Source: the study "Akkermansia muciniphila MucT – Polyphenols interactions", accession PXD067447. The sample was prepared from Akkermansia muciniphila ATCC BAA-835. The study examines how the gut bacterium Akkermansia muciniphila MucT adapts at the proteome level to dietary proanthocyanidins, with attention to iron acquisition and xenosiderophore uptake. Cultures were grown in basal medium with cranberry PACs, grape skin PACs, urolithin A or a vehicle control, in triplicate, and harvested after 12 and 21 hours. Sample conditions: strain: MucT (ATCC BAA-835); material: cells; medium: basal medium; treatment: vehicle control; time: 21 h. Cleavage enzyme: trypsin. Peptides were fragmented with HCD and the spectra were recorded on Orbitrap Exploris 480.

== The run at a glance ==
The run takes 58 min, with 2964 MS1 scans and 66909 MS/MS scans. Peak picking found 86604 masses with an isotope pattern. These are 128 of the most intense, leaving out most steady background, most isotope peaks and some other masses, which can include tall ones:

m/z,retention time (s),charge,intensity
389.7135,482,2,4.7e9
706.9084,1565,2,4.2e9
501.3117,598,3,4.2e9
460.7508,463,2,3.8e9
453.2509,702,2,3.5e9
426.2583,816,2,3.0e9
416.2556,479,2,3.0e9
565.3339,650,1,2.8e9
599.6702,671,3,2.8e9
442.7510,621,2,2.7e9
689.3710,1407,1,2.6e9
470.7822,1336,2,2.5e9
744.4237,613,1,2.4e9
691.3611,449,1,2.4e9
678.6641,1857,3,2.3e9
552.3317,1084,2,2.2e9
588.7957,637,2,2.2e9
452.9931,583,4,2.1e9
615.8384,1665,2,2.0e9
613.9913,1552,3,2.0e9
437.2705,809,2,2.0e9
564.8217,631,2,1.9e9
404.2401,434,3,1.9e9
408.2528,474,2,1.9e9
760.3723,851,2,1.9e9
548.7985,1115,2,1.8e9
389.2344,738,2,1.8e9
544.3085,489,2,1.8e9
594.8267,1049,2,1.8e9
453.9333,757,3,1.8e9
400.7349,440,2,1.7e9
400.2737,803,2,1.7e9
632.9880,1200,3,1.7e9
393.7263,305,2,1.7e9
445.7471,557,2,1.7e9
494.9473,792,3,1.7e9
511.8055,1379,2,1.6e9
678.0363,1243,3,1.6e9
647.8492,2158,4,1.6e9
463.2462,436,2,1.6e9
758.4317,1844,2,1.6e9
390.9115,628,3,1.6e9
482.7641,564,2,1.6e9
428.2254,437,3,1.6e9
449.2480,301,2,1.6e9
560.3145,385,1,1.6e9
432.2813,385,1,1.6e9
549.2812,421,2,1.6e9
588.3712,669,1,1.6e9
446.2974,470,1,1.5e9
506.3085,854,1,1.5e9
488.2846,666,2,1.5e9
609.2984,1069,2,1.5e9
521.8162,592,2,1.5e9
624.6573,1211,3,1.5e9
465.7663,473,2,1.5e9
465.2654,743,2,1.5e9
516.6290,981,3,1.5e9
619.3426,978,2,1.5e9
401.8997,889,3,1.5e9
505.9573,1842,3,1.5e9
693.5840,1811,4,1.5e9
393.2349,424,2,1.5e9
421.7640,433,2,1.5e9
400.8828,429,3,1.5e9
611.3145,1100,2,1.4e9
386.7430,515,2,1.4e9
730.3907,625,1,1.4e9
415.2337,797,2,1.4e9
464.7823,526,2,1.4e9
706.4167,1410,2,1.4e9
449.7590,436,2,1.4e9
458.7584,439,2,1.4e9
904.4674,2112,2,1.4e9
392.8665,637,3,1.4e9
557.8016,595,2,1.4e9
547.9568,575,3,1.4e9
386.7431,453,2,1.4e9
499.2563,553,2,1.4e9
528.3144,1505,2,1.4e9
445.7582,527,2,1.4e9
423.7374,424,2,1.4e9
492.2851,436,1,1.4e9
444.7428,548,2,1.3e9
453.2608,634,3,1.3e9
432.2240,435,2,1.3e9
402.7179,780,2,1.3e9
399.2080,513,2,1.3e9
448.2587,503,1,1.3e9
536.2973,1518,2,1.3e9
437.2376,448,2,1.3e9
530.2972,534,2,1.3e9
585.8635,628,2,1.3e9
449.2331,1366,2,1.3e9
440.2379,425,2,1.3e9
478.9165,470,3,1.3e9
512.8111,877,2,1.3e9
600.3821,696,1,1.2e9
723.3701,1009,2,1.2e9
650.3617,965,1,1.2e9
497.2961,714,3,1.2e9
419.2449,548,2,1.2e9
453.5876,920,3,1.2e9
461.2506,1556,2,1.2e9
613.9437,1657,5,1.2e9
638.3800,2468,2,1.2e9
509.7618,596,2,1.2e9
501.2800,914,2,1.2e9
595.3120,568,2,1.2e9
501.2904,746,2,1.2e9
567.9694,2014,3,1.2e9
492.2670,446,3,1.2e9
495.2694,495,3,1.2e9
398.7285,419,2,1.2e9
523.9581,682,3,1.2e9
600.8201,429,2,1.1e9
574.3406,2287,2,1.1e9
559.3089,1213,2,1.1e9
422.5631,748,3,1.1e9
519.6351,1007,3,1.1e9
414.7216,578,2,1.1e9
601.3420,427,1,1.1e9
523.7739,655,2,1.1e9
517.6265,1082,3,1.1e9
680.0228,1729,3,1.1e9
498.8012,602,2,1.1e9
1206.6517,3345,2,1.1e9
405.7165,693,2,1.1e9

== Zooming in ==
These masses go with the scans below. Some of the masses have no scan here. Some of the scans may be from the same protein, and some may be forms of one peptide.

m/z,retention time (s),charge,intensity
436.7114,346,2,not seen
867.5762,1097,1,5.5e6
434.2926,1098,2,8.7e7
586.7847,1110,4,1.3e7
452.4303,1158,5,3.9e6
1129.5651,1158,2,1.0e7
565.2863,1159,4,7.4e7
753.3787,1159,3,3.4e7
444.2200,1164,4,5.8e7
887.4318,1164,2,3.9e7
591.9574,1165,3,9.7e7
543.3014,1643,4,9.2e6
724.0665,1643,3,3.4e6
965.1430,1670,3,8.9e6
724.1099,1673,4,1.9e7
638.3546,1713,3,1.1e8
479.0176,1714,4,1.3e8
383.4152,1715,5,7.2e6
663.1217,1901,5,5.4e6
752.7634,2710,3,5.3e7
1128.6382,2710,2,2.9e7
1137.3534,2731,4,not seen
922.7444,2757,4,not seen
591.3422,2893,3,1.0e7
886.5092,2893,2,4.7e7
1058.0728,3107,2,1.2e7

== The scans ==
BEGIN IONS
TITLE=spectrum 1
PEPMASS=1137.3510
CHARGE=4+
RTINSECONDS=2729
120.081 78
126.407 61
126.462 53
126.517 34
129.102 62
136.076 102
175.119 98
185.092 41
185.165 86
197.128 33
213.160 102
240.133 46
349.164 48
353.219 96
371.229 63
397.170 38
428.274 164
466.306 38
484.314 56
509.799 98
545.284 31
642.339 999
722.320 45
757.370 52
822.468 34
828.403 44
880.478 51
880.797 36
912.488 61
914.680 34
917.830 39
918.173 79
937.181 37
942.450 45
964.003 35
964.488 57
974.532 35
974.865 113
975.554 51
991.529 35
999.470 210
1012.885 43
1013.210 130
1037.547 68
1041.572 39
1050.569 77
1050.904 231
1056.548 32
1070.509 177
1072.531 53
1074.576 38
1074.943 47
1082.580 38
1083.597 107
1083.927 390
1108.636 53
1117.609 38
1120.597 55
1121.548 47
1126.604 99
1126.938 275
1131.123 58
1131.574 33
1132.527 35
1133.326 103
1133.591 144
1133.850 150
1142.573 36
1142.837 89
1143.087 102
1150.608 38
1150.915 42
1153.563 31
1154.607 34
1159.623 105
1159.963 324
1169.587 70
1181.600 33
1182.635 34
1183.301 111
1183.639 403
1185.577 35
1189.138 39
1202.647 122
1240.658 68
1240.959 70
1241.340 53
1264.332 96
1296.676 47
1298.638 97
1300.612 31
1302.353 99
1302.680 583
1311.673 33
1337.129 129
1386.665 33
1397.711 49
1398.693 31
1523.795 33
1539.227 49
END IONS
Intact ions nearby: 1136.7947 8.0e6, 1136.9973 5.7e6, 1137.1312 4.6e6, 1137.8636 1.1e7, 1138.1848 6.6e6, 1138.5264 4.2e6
Peak annotations: no ion series assigned
Match: not identified

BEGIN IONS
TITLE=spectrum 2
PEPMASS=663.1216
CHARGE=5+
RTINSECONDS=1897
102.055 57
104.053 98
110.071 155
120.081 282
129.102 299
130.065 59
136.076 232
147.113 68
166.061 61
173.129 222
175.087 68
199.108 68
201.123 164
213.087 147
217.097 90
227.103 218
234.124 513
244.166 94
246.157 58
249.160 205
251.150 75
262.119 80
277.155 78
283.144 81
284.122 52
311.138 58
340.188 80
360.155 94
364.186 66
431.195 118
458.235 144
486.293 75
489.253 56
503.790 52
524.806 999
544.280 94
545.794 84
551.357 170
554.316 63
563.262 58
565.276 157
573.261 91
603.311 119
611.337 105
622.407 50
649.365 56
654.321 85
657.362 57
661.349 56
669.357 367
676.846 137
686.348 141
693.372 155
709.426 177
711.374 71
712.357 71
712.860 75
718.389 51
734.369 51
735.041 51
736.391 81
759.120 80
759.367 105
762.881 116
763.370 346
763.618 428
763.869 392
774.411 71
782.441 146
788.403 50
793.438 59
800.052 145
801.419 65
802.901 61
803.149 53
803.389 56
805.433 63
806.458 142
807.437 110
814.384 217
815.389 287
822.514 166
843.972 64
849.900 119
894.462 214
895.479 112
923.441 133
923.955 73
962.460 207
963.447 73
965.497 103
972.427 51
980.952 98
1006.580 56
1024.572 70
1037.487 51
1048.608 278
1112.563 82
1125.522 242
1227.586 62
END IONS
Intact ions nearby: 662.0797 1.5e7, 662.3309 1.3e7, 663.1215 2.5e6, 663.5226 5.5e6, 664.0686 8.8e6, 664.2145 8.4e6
Peak annotations: 104.053 (immonium M), 110.071 (immonium H), 120.081 (immonium F), 234.124 (a2), 262.119 (b2), 283.144 (y5(2+)), 431.195 (int(FPAD)), 503.790 (y9(2+)), 545.794 (y10-NH3(2+)), 554.316 (y10(2+)), 565.276 (y5), 611.337 (y11(2+)), 693.372 (y6), 734.369 (y13(2+)), 762.881 (y14(2+)), 806.458 (y7), 814.384 (y15(2+)), 849.900 (y16(2+)), 923.441 (y17(2+)), 972.427 (y18-NH3(2+)), 980.952 (y18(2+)), 1006.580 (y9), 1037.487 (y19(2+))
Match: NFPADHKWNKLDFACGDMNTSIIKTTMGR - near certain, 99%

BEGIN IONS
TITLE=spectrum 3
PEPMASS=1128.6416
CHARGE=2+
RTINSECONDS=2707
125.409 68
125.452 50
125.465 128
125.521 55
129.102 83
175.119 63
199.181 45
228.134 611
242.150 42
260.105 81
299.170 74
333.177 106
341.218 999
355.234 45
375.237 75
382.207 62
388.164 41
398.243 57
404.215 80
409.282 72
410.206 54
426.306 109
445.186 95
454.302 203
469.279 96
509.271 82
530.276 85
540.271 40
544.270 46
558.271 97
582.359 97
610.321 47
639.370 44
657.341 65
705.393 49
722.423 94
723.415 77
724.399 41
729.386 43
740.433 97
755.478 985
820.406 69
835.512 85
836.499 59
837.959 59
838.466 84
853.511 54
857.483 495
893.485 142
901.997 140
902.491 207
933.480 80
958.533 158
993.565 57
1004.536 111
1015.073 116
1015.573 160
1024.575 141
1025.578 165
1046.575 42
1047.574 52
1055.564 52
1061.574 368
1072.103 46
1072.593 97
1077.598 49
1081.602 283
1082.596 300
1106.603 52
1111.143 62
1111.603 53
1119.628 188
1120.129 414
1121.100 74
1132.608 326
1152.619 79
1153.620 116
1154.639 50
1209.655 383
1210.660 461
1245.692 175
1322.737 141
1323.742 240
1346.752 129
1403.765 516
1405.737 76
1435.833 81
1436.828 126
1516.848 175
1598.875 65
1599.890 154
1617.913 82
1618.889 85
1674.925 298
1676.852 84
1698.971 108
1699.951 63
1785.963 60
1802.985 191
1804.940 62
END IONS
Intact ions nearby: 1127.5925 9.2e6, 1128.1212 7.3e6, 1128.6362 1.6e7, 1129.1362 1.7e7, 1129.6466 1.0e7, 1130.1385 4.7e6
Peak annotations: 129.102 (y1-H2O), 228.134 (b2), 242.150 (int(IQ)), 299.170 (int(IQG)), 333.177 (y3), 341.218 (b3), 355.234 (int(LIQ)), 404.215 (y4), 426.306 (a4), 454.302 (b4), 469.279 (int(NLIQ)), 582.359 (b5), 639.370 (b6), 722.423 (b7-H2O), 723.415 (b7-NH3), 740.433 (b7), 835.512 (b8-H2O), 836.499 (b8-NH3), 837.959 (y17(2+)), 838.466 (y17(2+) 13C), 853.511 (b8), 857.483 (y8), 893.485 (y18-NH3(2+)), 901.997 (y18(2+)), 902.491 (y18(2+) 13C), 958.533 (y19(2+)), 993.565 (b10-H2O), 1004.536 (y9), 1015.073 (y20(2+)), 1015.573 (y20(2+) 13C), 1046.575 (b21-H2O(2+)), 1061.574 (y10), 1072.103 (y21(2+)), 1119.628 (prec-H2O(2+)), 1120.129 (prec-NH3(2+)), 1132.608 (y11), 1245.692 (y12), 1346.752 (y13), 1403.765 (y14), 1516.848 (y15), 1599.890 (y16-H2O), 1617.913 (y16), 1674.925 (y17), 1785.963 (y18-NH3), 1802.985 (y18)
Match: LNLIQGTLGTLAGFPTRVAGEK - near certain, 99%

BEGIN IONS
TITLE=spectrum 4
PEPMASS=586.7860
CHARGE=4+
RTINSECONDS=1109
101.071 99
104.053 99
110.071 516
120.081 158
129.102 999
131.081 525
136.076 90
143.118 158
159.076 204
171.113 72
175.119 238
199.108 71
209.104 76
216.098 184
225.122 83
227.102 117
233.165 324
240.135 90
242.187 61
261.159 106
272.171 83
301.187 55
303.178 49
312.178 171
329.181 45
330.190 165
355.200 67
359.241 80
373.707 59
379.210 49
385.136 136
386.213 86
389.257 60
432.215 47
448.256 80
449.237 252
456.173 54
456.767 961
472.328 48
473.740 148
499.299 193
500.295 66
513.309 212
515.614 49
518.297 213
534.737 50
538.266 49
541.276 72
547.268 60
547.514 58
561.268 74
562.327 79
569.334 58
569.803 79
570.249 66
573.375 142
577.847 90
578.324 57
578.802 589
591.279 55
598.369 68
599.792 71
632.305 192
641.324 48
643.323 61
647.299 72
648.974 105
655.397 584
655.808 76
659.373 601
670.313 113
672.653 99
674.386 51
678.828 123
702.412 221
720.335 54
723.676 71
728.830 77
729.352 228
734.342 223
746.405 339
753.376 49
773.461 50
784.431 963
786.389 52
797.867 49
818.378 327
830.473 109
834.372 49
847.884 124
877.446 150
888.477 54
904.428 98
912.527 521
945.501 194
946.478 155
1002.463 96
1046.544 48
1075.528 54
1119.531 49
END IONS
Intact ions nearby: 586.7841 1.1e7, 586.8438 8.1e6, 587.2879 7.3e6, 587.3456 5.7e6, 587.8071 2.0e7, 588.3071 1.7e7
Peak annotations: no ion series assigned
Match: no peptide assigned
Several fragments fit a peptide of similar m/z: FLKEGVLNPR [z=2] - 175.119 (y1), 261.159 (b2), 272.171 (y2), 386.213 (y3), 389.257 (b3), 499.299 (y4), 518.297 (b4), 598.369 (y5), 674.386 (b6), 784.431 (y7), 912.527 (y8)

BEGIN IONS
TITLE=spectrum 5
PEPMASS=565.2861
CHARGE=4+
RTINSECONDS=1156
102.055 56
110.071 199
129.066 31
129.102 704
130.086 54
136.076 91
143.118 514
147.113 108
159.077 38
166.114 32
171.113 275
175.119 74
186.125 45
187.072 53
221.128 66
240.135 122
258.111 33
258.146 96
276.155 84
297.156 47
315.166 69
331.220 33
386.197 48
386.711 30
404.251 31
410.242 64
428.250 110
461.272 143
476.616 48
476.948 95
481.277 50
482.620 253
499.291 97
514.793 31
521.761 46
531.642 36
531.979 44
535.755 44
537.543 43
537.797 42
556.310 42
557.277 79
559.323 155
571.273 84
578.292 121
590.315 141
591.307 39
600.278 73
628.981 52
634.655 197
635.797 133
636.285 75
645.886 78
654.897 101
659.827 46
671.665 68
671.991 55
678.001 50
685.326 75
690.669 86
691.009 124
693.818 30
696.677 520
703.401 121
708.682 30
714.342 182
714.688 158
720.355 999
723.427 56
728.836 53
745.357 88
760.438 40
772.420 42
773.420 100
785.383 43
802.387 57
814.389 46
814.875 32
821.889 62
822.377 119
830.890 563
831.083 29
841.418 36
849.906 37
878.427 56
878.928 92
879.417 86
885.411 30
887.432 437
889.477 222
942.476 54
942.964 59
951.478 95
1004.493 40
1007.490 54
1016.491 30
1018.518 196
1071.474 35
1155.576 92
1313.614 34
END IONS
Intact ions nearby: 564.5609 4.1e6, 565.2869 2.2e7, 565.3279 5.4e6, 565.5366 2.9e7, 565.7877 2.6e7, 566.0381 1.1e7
Peak annotations: 102.055 (immonium E), 110.071 (immonium H), 129.066 (int(AG)), 129.102 (y1-H2O), 130.086 (y1-NH3), 136.076 (immonium Y), 143.118 (a2), 147.113 (y1), 159.077 (int(GE-CO)), 171.113 (b2), 186.125 (int(GK)), 187.072 (int(GE)), 258.111 (int(AGE)), 258.146 (y2-H2O), 276.155 (y2), 297.156 (int(GEK-H2O)), 315.166 (int(GEK)), 404.251 (y3), 428.250 (int(GEKL)), 461.272 (y4), 578.292 (y9(2+)), 590.315 (y5), 634.655 (y16(3+)), 659.827 (y10(2+)), 685.326 (b13(2+)), 696.677 (y18(3+)), 703.401 (y6), 720.355 (y19(3+)), 745.357 (y12(2+)), 802.387 (y13(2+)), 821.889 (y14-H2O(2+)), 822.377 (y14-NH3(2+)), 830.890 (y14(2+)), 878.427 (y15-H2O(2+)), 878.928 (y15-H2O(2+) 13C), 887.432 (y15(2+)), 889.477 (y7), 942.476 (y16-H2O(2+)), 942.964 (y16-NH3(2+)), 951.478 (y16(2+)), 1007.490 (y17-NH3(2+)), 1018.518 (y8), 1155.576 (y9)
Match: VAGEKLGNGNYHEWIEGKEK - near certain, 99%

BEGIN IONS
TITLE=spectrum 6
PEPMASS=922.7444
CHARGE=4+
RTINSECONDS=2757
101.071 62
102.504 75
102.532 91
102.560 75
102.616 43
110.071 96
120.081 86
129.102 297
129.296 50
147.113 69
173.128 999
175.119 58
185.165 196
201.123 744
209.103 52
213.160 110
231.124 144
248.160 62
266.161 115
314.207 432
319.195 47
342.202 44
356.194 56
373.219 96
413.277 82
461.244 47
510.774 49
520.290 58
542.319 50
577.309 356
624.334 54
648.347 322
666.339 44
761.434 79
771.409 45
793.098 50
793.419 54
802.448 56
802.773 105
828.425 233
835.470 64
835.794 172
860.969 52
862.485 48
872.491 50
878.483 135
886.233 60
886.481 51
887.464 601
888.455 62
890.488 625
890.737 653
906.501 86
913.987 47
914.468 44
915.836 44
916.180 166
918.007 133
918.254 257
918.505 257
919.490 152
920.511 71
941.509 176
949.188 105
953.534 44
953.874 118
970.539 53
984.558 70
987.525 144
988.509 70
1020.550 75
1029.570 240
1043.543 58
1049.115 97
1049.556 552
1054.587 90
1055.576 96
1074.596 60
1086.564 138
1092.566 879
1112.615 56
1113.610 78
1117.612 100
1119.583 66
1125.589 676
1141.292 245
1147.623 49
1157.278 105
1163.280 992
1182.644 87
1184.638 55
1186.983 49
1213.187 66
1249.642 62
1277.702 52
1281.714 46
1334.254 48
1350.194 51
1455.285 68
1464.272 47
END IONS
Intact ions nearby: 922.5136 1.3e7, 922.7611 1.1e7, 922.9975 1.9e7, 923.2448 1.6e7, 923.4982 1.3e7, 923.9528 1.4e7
Peak annotations: 101.071 (immonium Q), 120.081 (immonium F), 173.128 (a2), 175.119 (y1), 185.165 (int(VL-CO)), 201.123 (b2), 213.160 (int(VL)), 314.207 (b3), 342.202 (int(LVE)), 356.194 (y3-NH3), 373.219 (y3), 413.277 (b4), 520.290 (y4), 542.319 (b5), 577.309 (y5), 648.347 (y6), 761.434 (y7), 862.485 (y8), 872.491 (y24(3+)), 918.254 (prec-H2O(4+)), 918.505 (prec-H2O(4+) 13C), 919.490 (y9), 949.188 (y26(3+)), 987.525 (y27(3+)), 1049.556 (y28(3+)), 1092.566 (y29(3+)), 1125.589 (y30(3+)), 1163.280 (y31(3+)), 1249.642 (b21(2+)), 1455.285 (b26-H2O(2+)), 1464.272 (b26(2+))
Match: TVLVEWDETSPRPYSRLNLIQGTLGTLAGFPTR - near certain, 99%

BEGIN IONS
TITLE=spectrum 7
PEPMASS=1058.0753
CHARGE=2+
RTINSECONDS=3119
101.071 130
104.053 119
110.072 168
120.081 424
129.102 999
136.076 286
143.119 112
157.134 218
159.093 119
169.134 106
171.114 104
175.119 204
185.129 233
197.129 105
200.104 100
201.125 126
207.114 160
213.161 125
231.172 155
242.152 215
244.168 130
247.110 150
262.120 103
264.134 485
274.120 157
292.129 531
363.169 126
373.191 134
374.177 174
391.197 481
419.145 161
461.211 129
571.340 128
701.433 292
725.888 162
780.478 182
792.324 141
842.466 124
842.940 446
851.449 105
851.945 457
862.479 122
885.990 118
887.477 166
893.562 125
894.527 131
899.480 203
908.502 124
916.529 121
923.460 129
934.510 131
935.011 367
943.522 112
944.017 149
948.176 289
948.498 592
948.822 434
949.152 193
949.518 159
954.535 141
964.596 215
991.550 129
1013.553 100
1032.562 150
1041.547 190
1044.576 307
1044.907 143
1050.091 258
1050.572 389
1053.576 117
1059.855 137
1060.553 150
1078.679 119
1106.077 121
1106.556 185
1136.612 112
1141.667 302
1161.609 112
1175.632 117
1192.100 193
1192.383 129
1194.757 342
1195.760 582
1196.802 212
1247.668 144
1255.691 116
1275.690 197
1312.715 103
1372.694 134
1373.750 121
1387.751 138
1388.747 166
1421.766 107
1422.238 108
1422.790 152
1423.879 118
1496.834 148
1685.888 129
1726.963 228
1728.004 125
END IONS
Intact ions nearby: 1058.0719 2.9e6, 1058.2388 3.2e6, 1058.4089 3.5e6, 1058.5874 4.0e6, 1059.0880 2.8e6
Peak annotations: no ion series assigned
Match: none found

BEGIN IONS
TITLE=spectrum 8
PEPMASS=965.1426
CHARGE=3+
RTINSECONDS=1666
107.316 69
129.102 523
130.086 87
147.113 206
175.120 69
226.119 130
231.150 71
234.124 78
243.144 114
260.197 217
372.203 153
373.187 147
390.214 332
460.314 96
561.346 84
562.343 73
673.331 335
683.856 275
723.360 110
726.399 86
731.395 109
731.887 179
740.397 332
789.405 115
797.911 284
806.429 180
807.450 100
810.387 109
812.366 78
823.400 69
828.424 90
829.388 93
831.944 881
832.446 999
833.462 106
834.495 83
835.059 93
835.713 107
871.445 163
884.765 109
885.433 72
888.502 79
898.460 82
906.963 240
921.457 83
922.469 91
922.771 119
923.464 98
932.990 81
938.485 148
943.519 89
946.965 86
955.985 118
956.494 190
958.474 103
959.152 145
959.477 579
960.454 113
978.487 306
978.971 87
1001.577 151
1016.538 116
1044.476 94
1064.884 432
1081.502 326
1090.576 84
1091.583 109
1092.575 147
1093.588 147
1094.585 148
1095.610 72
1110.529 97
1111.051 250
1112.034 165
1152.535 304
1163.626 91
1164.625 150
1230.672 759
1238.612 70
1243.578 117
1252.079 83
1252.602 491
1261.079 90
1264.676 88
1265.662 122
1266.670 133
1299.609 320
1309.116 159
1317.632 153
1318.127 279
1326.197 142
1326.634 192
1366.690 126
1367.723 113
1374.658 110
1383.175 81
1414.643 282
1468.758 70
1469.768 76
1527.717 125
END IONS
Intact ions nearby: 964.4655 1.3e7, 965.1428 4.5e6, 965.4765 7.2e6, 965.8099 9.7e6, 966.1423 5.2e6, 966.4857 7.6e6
Peak annotations: 129.102 (y1-H2O), 130.086 (y1-NH3), 147.113 (y1), 226.119 (b2-NH3), 243.144 (b2), 260.197 (y2), 372.203 (b3-H2O), 373.187 (b3-NH3), 390.214 (b3), 460.314 (y4), 673.331 (b6), 683.856 (b11(2+)), 731.395 (b12-H2O(2+)), 731.887 (b12-NH3(2+)), 740.397 (b12(2+)), 789.405 (y7-NH3), 797.911 (b13(2+)), 810.387 (b7), 828.424 (y15(2+)), 871.445 (b14(2+)), 885.433 (y16(2+)), 898.460 (b15-NH3(2+)), 906.963 (b15(2+)), 921.457 (y8), 938.485 (b8), 958.474 (b16(2+)), 959.152 (prec-H2O(3+)), 959.477 (prec-NH3(3+)), 978.487 (y9), 1044.476 (b18(2+)), 1081.502 (y10), 1111.051 (y19(2+)), 1152.535 (y11), 1238.612 (b10), 1252.079 (b22-H2O(2+)), 1252.602 (y22(2+)), 1261.079 (b22(2+)), 1299.609 (y12), 1309.116 (b23-NH3(2+)), 1317.632 (b23(2+)), 1318.127 (b23(2+) 13C), 1366.690 (b11), 1374.658 (y24-NH3(2+)), 1383.175 (y24(2+)), 1414.643 (y13), 1527.717 (y14)
Match: KNFPADHKWNKLDFACGDMNTSIIK - near certain, 99%

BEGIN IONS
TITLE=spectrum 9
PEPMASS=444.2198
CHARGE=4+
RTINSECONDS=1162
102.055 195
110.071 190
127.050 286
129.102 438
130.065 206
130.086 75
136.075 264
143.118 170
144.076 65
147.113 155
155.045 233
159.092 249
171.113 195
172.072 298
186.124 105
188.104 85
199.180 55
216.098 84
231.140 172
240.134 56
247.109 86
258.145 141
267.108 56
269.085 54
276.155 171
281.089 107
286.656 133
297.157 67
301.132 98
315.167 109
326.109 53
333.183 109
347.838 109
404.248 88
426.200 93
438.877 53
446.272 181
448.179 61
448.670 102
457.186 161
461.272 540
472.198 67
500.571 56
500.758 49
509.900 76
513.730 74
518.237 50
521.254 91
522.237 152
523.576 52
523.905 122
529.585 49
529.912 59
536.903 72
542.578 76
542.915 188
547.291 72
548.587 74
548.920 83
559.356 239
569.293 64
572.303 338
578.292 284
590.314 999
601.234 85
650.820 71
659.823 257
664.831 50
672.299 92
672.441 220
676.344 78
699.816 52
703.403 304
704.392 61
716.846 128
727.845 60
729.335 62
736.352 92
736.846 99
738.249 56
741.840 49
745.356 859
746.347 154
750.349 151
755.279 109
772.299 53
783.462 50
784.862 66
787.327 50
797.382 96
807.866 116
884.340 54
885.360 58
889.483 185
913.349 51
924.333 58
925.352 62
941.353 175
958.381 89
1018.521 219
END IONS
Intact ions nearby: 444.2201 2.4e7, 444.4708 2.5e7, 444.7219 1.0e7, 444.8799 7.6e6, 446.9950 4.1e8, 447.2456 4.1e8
Relative to scan 5, this peptide measures about 484.27 Da lighter. Recurring here: that scan's y4, y5, y6, y7, y8, y9(2+), y10(2+) and y12(2+).
Peak annotations: 102.055 (immonium E), 110.071 (immonium H), 129.102 (y1-H2O), 130.086 (y1-NH3), 136.075 (immonium Y), 143.118 (a2), 144.076 (int(GN-CO)), 147.113 (y1), 159.092 (immonium W), 171.113 (b2), 172.072 (int(GN)), 186.124 (int(GK)), 231.140 (y4(2+)), 258.145 (y2-H2O), 267.108 (int(HE)), 276.155 (y2), 286.656 (y5-H2O(2+)), 297.157 (int(EGK-H2O)), 301.132 (int(YH)), 315.167 (int(EGK)), 404.248 (y3), 461.272 (y4), 500.758 (y8-H2O(2+)), 569.293 (y9-H2O(2+)), 572.303 (y5-H2O), 578.292 (y9(2+)), 590.314 (y5), 650.820 (y10-H2O(2+)), 659.823 (y10(2+)), 703.403 (y6), 716.846 (y11(2+)), 736.352 (y12-H2O(2+)), 736.846 (y12-NH3(2+)), 745.356 (y12(2+)), 889.483 (y7), 1018.521 (y8)
Match: LGNGNYHEWIEGKEK - near certain, 99%

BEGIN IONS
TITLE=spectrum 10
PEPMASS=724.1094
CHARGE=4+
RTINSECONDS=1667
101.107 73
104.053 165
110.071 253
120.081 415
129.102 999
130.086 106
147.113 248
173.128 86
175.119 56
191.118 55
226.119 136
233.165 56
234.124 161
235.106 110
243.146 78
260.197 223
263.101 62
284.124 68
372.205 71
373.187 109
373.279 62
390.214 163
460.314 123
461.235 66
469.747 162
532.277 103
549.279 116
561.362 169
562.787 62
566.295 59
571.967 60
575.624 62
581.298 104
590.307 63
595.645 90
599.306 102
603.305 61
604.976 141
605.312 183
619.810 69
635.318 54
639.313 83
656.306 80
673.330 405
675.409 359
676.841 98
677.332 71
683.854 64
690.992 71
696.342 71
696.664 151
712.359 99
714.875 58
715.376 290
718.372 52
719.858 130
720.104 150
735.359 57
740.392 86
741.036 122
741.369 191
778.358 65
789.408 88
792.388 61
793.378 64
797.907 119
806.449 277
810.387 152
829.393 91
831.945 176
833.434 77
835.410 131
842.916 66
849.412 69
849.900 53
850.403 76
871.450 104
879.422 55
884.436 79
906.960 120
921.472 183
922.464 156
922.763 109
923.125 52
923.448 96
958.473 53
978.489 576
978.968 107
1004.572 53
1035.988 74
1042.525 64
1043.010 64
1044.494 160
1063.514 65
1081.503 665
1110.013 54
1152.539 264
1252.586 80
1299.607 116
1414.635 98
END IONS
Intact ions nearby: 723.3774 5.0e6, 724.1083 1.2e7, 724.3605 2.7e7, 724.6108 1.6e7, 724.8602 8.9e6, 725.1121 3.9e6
The same neutral mass as scan 8, at another charge and at about the same time. The peaks in common include scan 8's y2, y4, y8, y9, y10, y11, y12 and y13.
Peak annotations: 101.107 (a1), 104.053 (immonium M), 110.071 (immonium H), 120.081 (immonium F), 129.102 (y1-H2O), 130.086 (y1-NH3), 147.113 (y1), 226.119 (b2-NH3), 235.106 (int(DF-CO)), 243.146 (b2), 260.197 (y2), 263.101 (int(DF)), 284.124 (int(PAD)), 372.205 (b3-H2O), 373.187 (b3-NH3), 373.279 (y3), 390.214 (b3), 460.314 (y4), 461.235 (y8(2+)), 469.747 (b8(2+)), 532.277 (b13(3+)), 549.279 (int(PADHK)), 561.362 (y5), 562.787 (b9(2+)), 581.298 (b14(3+)), 604.976 (b15(3+)), 605.312 (b15(3+) 13C), 619.810 (b10(2+)), 639.313 (b16(3+)), 656.306 (b6-NH3), 673.330 (b6), 675.409 (y6), 683.854 (b11(2+)), 696.664 (b18(3+)), 719.858 (prec-NH3(4+)), 720.104 (prec-NH3(4+) 13C), 735.359 (int(PADHKW)), 740.392 (b12(2+)), 741.036 (y19(3+)), 741.369 (y19(3+) 13C), 778.358 (b20(3+)), 792.388 (b7-H2O), 797.907 (b13(2+)), 806.449 (y7), 810.387 (b7), 835.410 (y22(3+)), 871.450 (b14(2+)), 884.436 (y23(3+)), 906.960 (b15(2+)), 921.472 (y8), 958.473 (b16(2+)), 978.489 (y9), 1035.988 (b18-NH3(2+)), 1042.525 (y18(2+)), 1044.494 (b18(2+)), 1081.503 (y10), 1110.013 (b19(2+)), 1152.539 (y11), 1299.607 (y12), 1414.635 (y13)
Match: KNFPADHKWNKLDFACGDMNTSIIK - near certain, 99%

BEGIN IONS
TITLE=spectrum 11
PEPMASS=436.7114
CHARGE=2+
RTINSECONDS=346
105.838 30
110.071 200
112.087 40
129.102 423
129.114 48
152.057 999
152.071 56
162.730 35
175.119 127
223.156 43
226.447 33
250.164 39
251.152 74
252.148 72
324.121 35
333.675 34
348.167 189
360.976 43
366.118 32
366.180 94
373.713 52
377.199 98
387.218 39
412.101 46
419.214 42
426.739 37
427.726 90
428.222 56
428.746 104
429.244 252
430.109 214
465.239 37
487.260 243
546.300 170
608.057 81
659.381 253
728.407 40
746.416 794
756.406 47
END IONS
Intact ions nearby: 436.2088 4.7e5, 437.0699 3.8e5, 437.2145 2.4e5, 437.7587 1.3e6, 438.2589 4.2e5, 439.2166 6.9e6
Peak annotations: no ion series assigned
Match: unassigned

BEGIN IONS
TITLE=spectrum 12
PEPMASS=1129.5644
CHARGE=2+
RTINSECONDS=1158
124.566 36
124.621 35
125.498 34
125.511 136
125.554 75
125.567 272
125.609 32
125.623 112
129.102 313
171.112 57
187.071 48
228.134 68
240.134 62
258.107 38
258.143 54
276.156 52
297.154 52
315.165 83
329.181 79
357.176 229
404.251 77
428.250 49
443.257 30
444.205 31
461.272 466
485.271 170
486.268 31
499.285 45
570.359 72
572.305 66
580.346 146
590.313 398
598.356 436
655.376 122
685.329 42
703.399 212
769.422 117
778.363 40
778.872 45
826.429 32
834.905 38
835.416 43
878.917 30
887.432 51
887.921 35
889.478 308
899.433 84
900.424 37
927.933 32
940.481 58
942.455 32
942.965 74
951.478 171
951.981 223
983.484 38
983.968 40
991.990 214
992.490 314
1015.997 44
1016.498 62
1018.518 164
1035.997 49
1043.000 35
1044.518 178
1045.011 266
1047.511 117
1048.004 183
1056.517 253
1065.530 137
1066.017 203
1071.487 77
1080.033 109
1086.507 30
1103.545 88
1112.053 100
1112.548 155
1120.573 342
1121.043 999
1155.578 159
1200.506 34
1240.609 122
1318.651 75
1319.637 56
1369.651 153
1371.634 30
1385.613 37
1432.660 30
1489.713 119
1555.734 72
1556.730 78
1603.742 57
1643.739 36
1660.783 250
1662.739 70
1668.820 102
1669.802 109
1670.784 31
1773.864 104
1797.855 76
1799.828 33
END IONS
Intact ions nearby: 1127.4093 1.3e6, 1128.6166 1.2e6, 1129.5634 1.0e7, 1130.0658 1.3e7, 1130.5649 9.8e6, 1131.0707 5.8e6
The same neutral mass as scan 5, at another charge and at about the same time. Recurring here: that scan's y4, y5, y6, y7, y8, y9, y15(2+) and y16(2+).
Peak annotations: 129.102 (y1-H2O), 171.112 (b2), 187.071 (int(GE)), 228.134 (b3), 258.107 (int(AGE)), 258.143 (y2-H2O), 276.156 (y2), 297.154 (int(GEK-H2O)), 315.165 (int(GEK)), 329.181 (a4), 357.176 (b4), 404.251 (y3), 428.250 (int(GEKL)), 443.257 (y4-H2O), 461.272 (y4), 485.271 (b5), 570.359 (a6), 572.305 (y5-H2O), 580.346 (b6-H2O), 590.313 (y5), 598.356 (b6), 655.376 (b7), 685.329 (b13(2+)), 703.399 (y6), 769.422 (b8), 778.363 (b14(2+)), 778.872 (b14(2+) 13C), 826.429 (b9), 834.905 (b15(2+)), 878.917 (y15-NH3(2+)), 887.432 (y15(2+)), 889.478 (y7), 899.433 (b16(2+)), 927.933 (b17(2+)), 940.481 (b10), 942.965 (y16-NH3(2+)), 951.478 (y16(2+)), 951.981 (y16(2+) 13C), 983.484 (b18-NH3(2+)), 991.990 (b18(2+)), 992.490 (b18(2+) 13C), 1015.997 (y17(2+)), 1016.498 (y17(2+) 13C), 1018.518 (y8), 1035.997 (y18-NH3(2+)), 1044.518 (y18(2+)), 1045.011 (y18(2+) 13C), 1047.511 (b19-H2O(2+)), 1048.004 (b19-NH3(2+)), 1056.517 (b19(2+)), 1080.033 (y19(2+)), 1086.507 (b11-NH3), 1103.545 (b11), 1120.573 (prec-H2O(2+)), 1121.043 (prec-NH3(2+)), 1155.578 (y9), 1240.609 (b12), 1318.651 (y10), 1369.651 (b13), 1432.660 (y11), 1489.713 (y12), 1555.734 (b14), 1556.730 (b14 13C), 1603.742 (y13), 1643.739 (y14-NH3), 1660.783 (y14), 1668.820 (b15), 1773.864 (y15), 1797.855 (b16)
Match: VAGEKLGNGNYHEWIEGKEK - near certain, 99%

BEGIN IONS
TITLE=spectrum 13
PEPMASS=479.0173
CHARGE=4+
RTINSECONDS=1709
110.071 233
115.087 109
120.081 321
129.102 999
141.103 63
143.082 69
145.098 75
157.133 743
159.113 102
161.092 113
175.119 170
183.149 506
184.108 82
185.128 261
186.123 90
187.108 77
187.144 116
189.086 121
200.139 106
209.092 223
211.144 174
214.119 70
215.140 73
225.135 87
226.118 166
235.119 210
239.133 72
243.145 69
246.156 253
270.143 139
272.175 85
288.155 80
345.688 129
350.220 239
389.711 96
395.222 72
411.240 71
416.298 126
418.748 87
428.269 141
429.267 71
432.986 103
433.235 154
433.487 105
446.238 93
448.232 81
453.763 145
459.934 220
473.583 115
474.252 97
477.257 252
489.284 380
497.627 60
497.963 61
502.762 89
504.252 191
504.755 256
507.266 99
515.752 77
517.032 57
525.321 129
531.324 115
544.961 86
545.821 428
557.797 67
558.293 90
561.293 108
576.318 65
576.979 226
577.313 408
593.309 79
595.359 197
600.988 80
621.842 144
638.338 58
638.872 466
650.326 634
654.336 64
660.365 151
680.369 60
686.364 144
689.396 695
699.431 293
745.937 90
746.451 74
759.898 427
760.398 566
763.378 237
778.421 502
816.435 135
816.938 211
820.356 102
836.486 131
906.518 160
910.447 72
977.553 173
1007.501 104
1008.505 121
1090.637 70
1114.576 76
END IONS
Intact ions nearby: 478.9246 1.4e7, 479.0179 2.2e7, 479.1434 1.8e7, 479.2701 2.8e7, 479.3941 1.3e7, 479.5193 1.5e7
Peak annotations: 110.071 (immonium H), 120.081 (immonium F), 157.133 (a2), 175.119 (y1), 185.128 (b2), 350.220 (y5(2+)), 418.748 (y6(2+)), 432.986 (y13(4+)), 433.235 (y13(4+) 13C), 433.487 (y13(4+) 13C2), 557.797 (y8(2+)), 558.293 (y8(2+) 13C), 576.979 (y13(3+)), 577.313 (y13(3+) 13C), 621.842 (y9(2+)), 686.364 (y10(2+)), 699.431 (y5), 759.898 (y11(2+)), 760.398 (y11(2+) 13C), 816.435 (y12(2+)), 816.938 (y12(2+) 13C), 836.486 (y6), 1114.576 (y8)
Match: LAPIFEKYDHPLWKR - near certain, 99%
Likely co-fragmented peptide: KWLPFCEDLRK [z=3] - 416.298 (y3), 428.269 (b3), 525.321 (b4), 531.324 (y4), 660.365 (y5), 763.378 (y6), 910.447 (y7), 1007.501 (y8)

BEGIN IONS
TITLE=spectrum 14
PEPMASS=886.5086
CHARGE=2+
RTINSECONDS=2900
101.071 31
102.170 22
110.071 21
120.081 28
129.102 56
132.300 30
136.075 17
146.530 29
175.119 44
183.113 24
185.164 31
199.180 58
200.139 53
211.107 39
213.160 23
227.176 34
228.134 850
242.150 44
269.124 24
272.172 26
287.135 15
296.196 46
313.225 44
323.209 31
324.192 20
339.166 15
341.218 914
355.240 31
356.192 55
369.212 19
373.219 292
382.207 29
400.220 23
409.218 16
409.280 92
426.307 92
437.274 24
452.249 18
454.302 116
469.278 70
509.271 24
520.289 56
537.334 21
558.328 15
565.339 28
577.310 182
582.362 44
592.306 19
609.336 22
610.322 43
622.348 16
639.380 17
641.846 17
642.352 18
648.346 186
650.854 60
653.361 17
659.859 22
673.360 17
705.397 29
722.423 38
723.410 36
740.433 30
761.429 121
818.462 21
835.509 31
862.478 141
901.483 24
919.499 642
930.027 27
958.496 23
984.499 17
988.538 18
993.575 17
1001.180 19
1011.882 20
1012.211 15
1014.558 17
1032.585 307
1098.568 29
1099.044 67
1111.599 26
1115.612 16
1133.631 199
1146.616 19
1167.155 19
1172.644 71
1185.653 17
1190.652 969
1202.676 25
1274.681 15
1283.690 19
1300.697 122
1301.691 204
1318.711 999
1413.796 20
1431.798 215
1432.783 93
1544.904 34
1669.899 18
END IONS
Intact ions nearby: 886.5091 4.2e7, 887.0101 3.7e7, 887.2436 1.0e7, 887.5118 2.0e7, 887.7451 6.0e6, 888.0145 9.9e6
Compared with scan 3, this peptide measures about 484.27 Da lighter. The peaks in common include that scan's b2, b3, b4, b5, b6 and b7. Moved by the same mass: scan 3's y8 to 373.219 (y3 here), y10 to 577.310 (y5 here), y11 to 648.346 (y6 here), y12 to 761.429 (y7 here), y13 to 862.478 (y8 here).
Peak annotations: 101.071 (immonium Q), 120.081 (immonium F), 175.119 (y1), 199.180 (int(LI-CO)), 200.139 (a2), 211.107 (b2-NH3), 227.176 (int(LI)), 228.134 (b2), 242.150 (int(IQ)), 269.124 (int(QGT-H2O)), 287.135 (int(QGT)), 313.225 (a3), 323.209 (b3-H2O), 324.192 (b3-NH3), 341.218 (b3), 356.192 (y3-NH3), 373.219 (y3), 400.220 (int(IQGT)), 426.307 (a4), 437.274 (b4-NH3), 454.302 (b4), 469.278 (int(NLIQ)), 520.289 (y4), 565.339 (b5-NH3), 577.310 (y5), 582.362 (b5), 639.380 (b6), 648.346 (y6), 650.854 (y13-H2O(2+)), 659.859 (y13(2+)), 722.423 (b7-H2O), 723.410 (b7-NH3), 740.433 (b7), 761.429 (y7), 835.509 (b8-H2O), 862.478 (y8), 901.483 (y9-H2O), 919.499 (y9), 993.575 (b10-H2O), 1032.585 (y10), 1115.612 (y11-H2O), 1133.631 (y11), 1172.644 (y12-H2O), 1190.652 (y12), 1300.697 (y13-H2O), 1301.691 (y13-NH3), 1318.711 (y13), 1413.796 (y14-H2O), 1431.798 (y14)
Match: LNLIQGTLGTLAGFPTR - near certain, 99%

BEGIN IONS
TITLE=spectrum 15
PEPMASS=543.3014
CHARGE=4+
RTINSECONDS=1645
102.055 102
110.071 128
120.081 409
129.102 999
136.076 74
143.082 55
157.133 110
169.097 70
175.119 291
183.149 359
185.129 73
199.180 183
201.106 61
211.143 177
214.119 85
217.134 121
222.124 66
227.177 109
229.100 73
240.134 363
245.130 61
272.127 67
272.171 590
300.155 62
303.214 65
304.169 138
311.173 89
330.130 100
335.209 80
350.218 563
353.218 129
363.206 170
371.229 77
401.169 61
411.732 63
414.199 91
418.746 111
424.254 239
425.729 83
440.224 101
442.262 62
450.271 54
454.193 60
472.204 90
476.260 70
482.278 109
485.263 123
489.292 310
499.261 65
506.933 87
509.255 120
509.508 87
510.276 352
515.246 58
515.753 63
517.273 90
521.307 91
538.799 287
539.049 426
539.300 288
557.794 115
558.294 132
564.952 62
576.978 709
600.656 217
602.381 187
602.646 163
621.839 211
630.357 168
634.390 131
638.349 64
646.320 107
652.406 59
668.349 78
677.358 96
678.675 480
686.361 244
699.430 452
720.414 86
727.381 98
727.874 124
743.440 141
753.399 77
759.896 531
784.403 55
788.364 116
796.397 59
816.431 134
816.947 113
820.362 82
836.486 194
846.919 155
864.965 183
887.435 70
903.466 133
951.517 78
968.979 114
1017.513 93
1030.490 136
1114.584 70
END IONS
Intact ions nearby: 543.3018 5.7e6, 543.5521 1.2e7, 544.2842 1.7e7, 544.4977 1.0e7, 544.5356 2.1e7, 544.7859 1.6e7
Relative to scan 13, this peptide measures about 257.14 Da heavier. The peaks in common include scan 13's y6(2+), y8, y8(2+), y9(2+), y10(2+), y11(2+), y12(2+) and y13(3+). Shifted by that mass: scan 13's b2 to 442.262 (b4 here).
Peak annotations: 102.055 (a1), 110.071 (immonium H), 120.081 (immonium F), 136.076 (immonium Y), 157.133 (int(LA-CO)), 169.097 (int(AP)), 175.119 (y1), 183.149 (int(PI-CO)), 185.129 (int(LA)), 211.143 (int(PI)), 240.134 (b2-H2O), 303.214 (y2), 350.218 (y5(2+)), 353.218 (b3-H2O), 371.229 (b3), 418.746 (y6(2+)), 424.254 (b4-H2O), 442.262 (b4), 476.260 (y7(2+)), 489.292 (y3), 506.933 (y11(3+)), 521.307 (b5-H2O), 538.799 (prec-H2O(4+)), 539.049 (prec-NH3(4+)), 539.300 (prec-NH3(4+) 13C), 557.794 (y8(2+)), 558.294 (y8(2+) 13C), 576.978 (y13(3+)), 600.656 (y14(3+)), 602.381 (y4), 621.839 (y9(2+)), 634.390 (b6-H2O), 638.349 (y15(3+)), 652.406 (b6), 677.358 (y10-H2O(2+)), 686.361 (y10(2+)), 699.430 (y5), 727.381 (b12-H2O(2+)), 727.874 (b12-NH3(2+)), 759.896 (y11(2+)), 816.431 (y12(2+)), 836.486 (y6), 864.965 (y13(2+)), 951.517 (y7), 1114.584 (y8)
Match: EKLAPIFEKYDHPLWKR - near certain, 99%

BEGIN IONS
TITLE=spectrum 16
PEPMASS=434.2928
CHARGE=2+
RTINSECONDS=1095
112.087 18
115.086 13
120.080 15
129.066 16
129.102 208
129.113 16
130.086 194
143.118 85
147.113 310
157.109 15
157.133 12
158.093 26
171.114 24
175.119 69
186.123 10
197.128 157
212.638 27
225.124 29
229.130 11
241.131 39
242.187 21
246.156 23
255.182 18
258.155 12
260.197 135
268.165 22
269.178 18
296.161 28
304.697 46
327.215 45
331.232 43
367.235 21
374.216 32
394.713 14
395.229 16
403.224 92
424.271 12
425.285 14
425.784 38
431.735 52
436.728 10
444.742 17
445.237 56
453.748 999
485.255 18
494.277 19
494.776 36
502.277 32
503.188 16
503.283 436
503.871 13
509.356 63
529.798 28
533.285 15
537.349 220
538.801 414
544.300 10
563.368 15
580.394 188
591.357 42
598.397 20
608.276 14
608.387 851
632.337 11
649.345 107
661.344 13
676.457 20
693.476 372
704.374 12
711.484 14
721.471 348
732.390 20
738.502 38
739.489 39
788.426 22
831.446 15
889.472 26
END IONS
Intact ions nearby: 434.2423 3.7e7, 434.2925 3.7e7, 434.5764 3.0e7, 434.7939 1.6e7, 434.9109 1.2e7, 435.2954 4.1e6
Peak annotations: 112.087 (immonium R-NH3), 129.102 (y1-H2O), 129.113 (a1), 130.086 (y1-NH3), 147.113 (y1), 212.638 (b4(2+)), 242.187 (y2-H2O), 260.197 (y2), 268.165 (int(IGP)), 269.178 (b5(2+)), 304.697 (b6(2+)), 327.215 (b3), 331.232 (y3), 424.271 (b4), 425.285 (prec-H2O(2+)), 425.784 (prec-NH3(2+)), 509.356 (a5), 537.349 (b5), 580.394 (a6), 591.357 (b6-NH3), 598.397 (y6), 608.387 (b6), 693.476 (a7), 711.484 (y7), 721.471 (b7)
Match: RIGPLALK - near certain, 99%

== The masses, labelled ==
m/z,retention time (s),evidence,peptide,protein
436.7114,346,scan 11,unassigned,-
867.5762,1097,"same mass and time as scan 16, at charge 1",RIGPLALK,Amuc_0017
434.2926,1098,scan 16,RIGPLALK,Amuc_0017
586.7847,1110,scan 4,unassigned,-
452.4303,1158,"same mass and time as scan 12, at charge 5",VAGEKLGNGNYHEWIEGKEK,Amuc_0017
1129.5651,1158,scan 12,VAGEKLGNGNYHEWIEGKEK,Amuc_0017
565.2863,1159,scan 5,VAGEKLGNGNYHEWIEGKEK,Amuc_0017
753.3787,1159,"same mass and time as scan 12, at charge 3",VAGEKLGNGNYHEWIEGKEK,Amuc_0017
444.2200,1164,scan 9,LGNGNYHEWIEGKEK,Amuc_0017
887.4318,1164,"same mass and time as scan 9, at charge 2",LGNGNYHEWIEGKEK,Amuc_0017
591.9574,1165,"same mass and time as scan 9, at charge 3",LGNGNYHEWIEGKEK,Amuc_0017
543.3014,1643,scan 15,EKLAPIFEKYDHPLWKR,Amuc_0017
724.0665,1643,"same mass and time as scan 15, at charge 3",EKLAPIFEKYDHPLWKR,Amuc_0017
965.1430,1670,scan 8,KNFPADHKWNKLDFACGDMNTSIIK,Amuc_0017
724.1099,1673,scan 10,KNFPADHKWNKLDFACGDMNTSIIK,Amuc_0017
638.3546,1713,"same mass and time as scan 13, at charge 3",LAPIFEKYDHPLWKR,Amuc_0017
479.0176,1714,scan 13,LAPIFEKYDHPLWKR,Amuc_0017
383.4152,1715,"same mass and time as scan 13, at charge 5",LAPIFEKYDHPLWKR,Amuc_0017
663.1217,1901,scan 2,NFPADHKWNKLDFACGDMNTSIIKTTMGR,Amuc_0017
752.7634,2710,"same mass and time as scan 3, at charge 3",LNLIQGTLGTLAGFPTRVAGEK,Amuc_0017
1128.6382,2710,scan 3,LNLIQGTLGTLAGFPTRVAGEK,Amuc_0017
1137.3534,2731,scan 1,unassigned,-
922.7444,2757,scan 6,TVLVEWDETSPRPYSRLNLIQGTLGTLAGFPTR,Amuc_0017
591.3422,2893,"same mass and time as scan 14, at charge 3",LNLIQGTLGTLAGFPTR,Amuc_0017
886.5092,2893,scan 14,LNLIQGTLGTLAGFPTR,Amuc_0017
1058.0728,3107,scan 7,unassigned,-

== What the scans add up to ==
- Scans 2, 3, 5, 6, 8, 9, 10, 12, 13, 14, 15 and 16: 10 peptides of Glycosyl hydrolase family 109 protein 1 (Amuc_0017, B2UL75). These scans cover residues 304-408 of its 481 residues.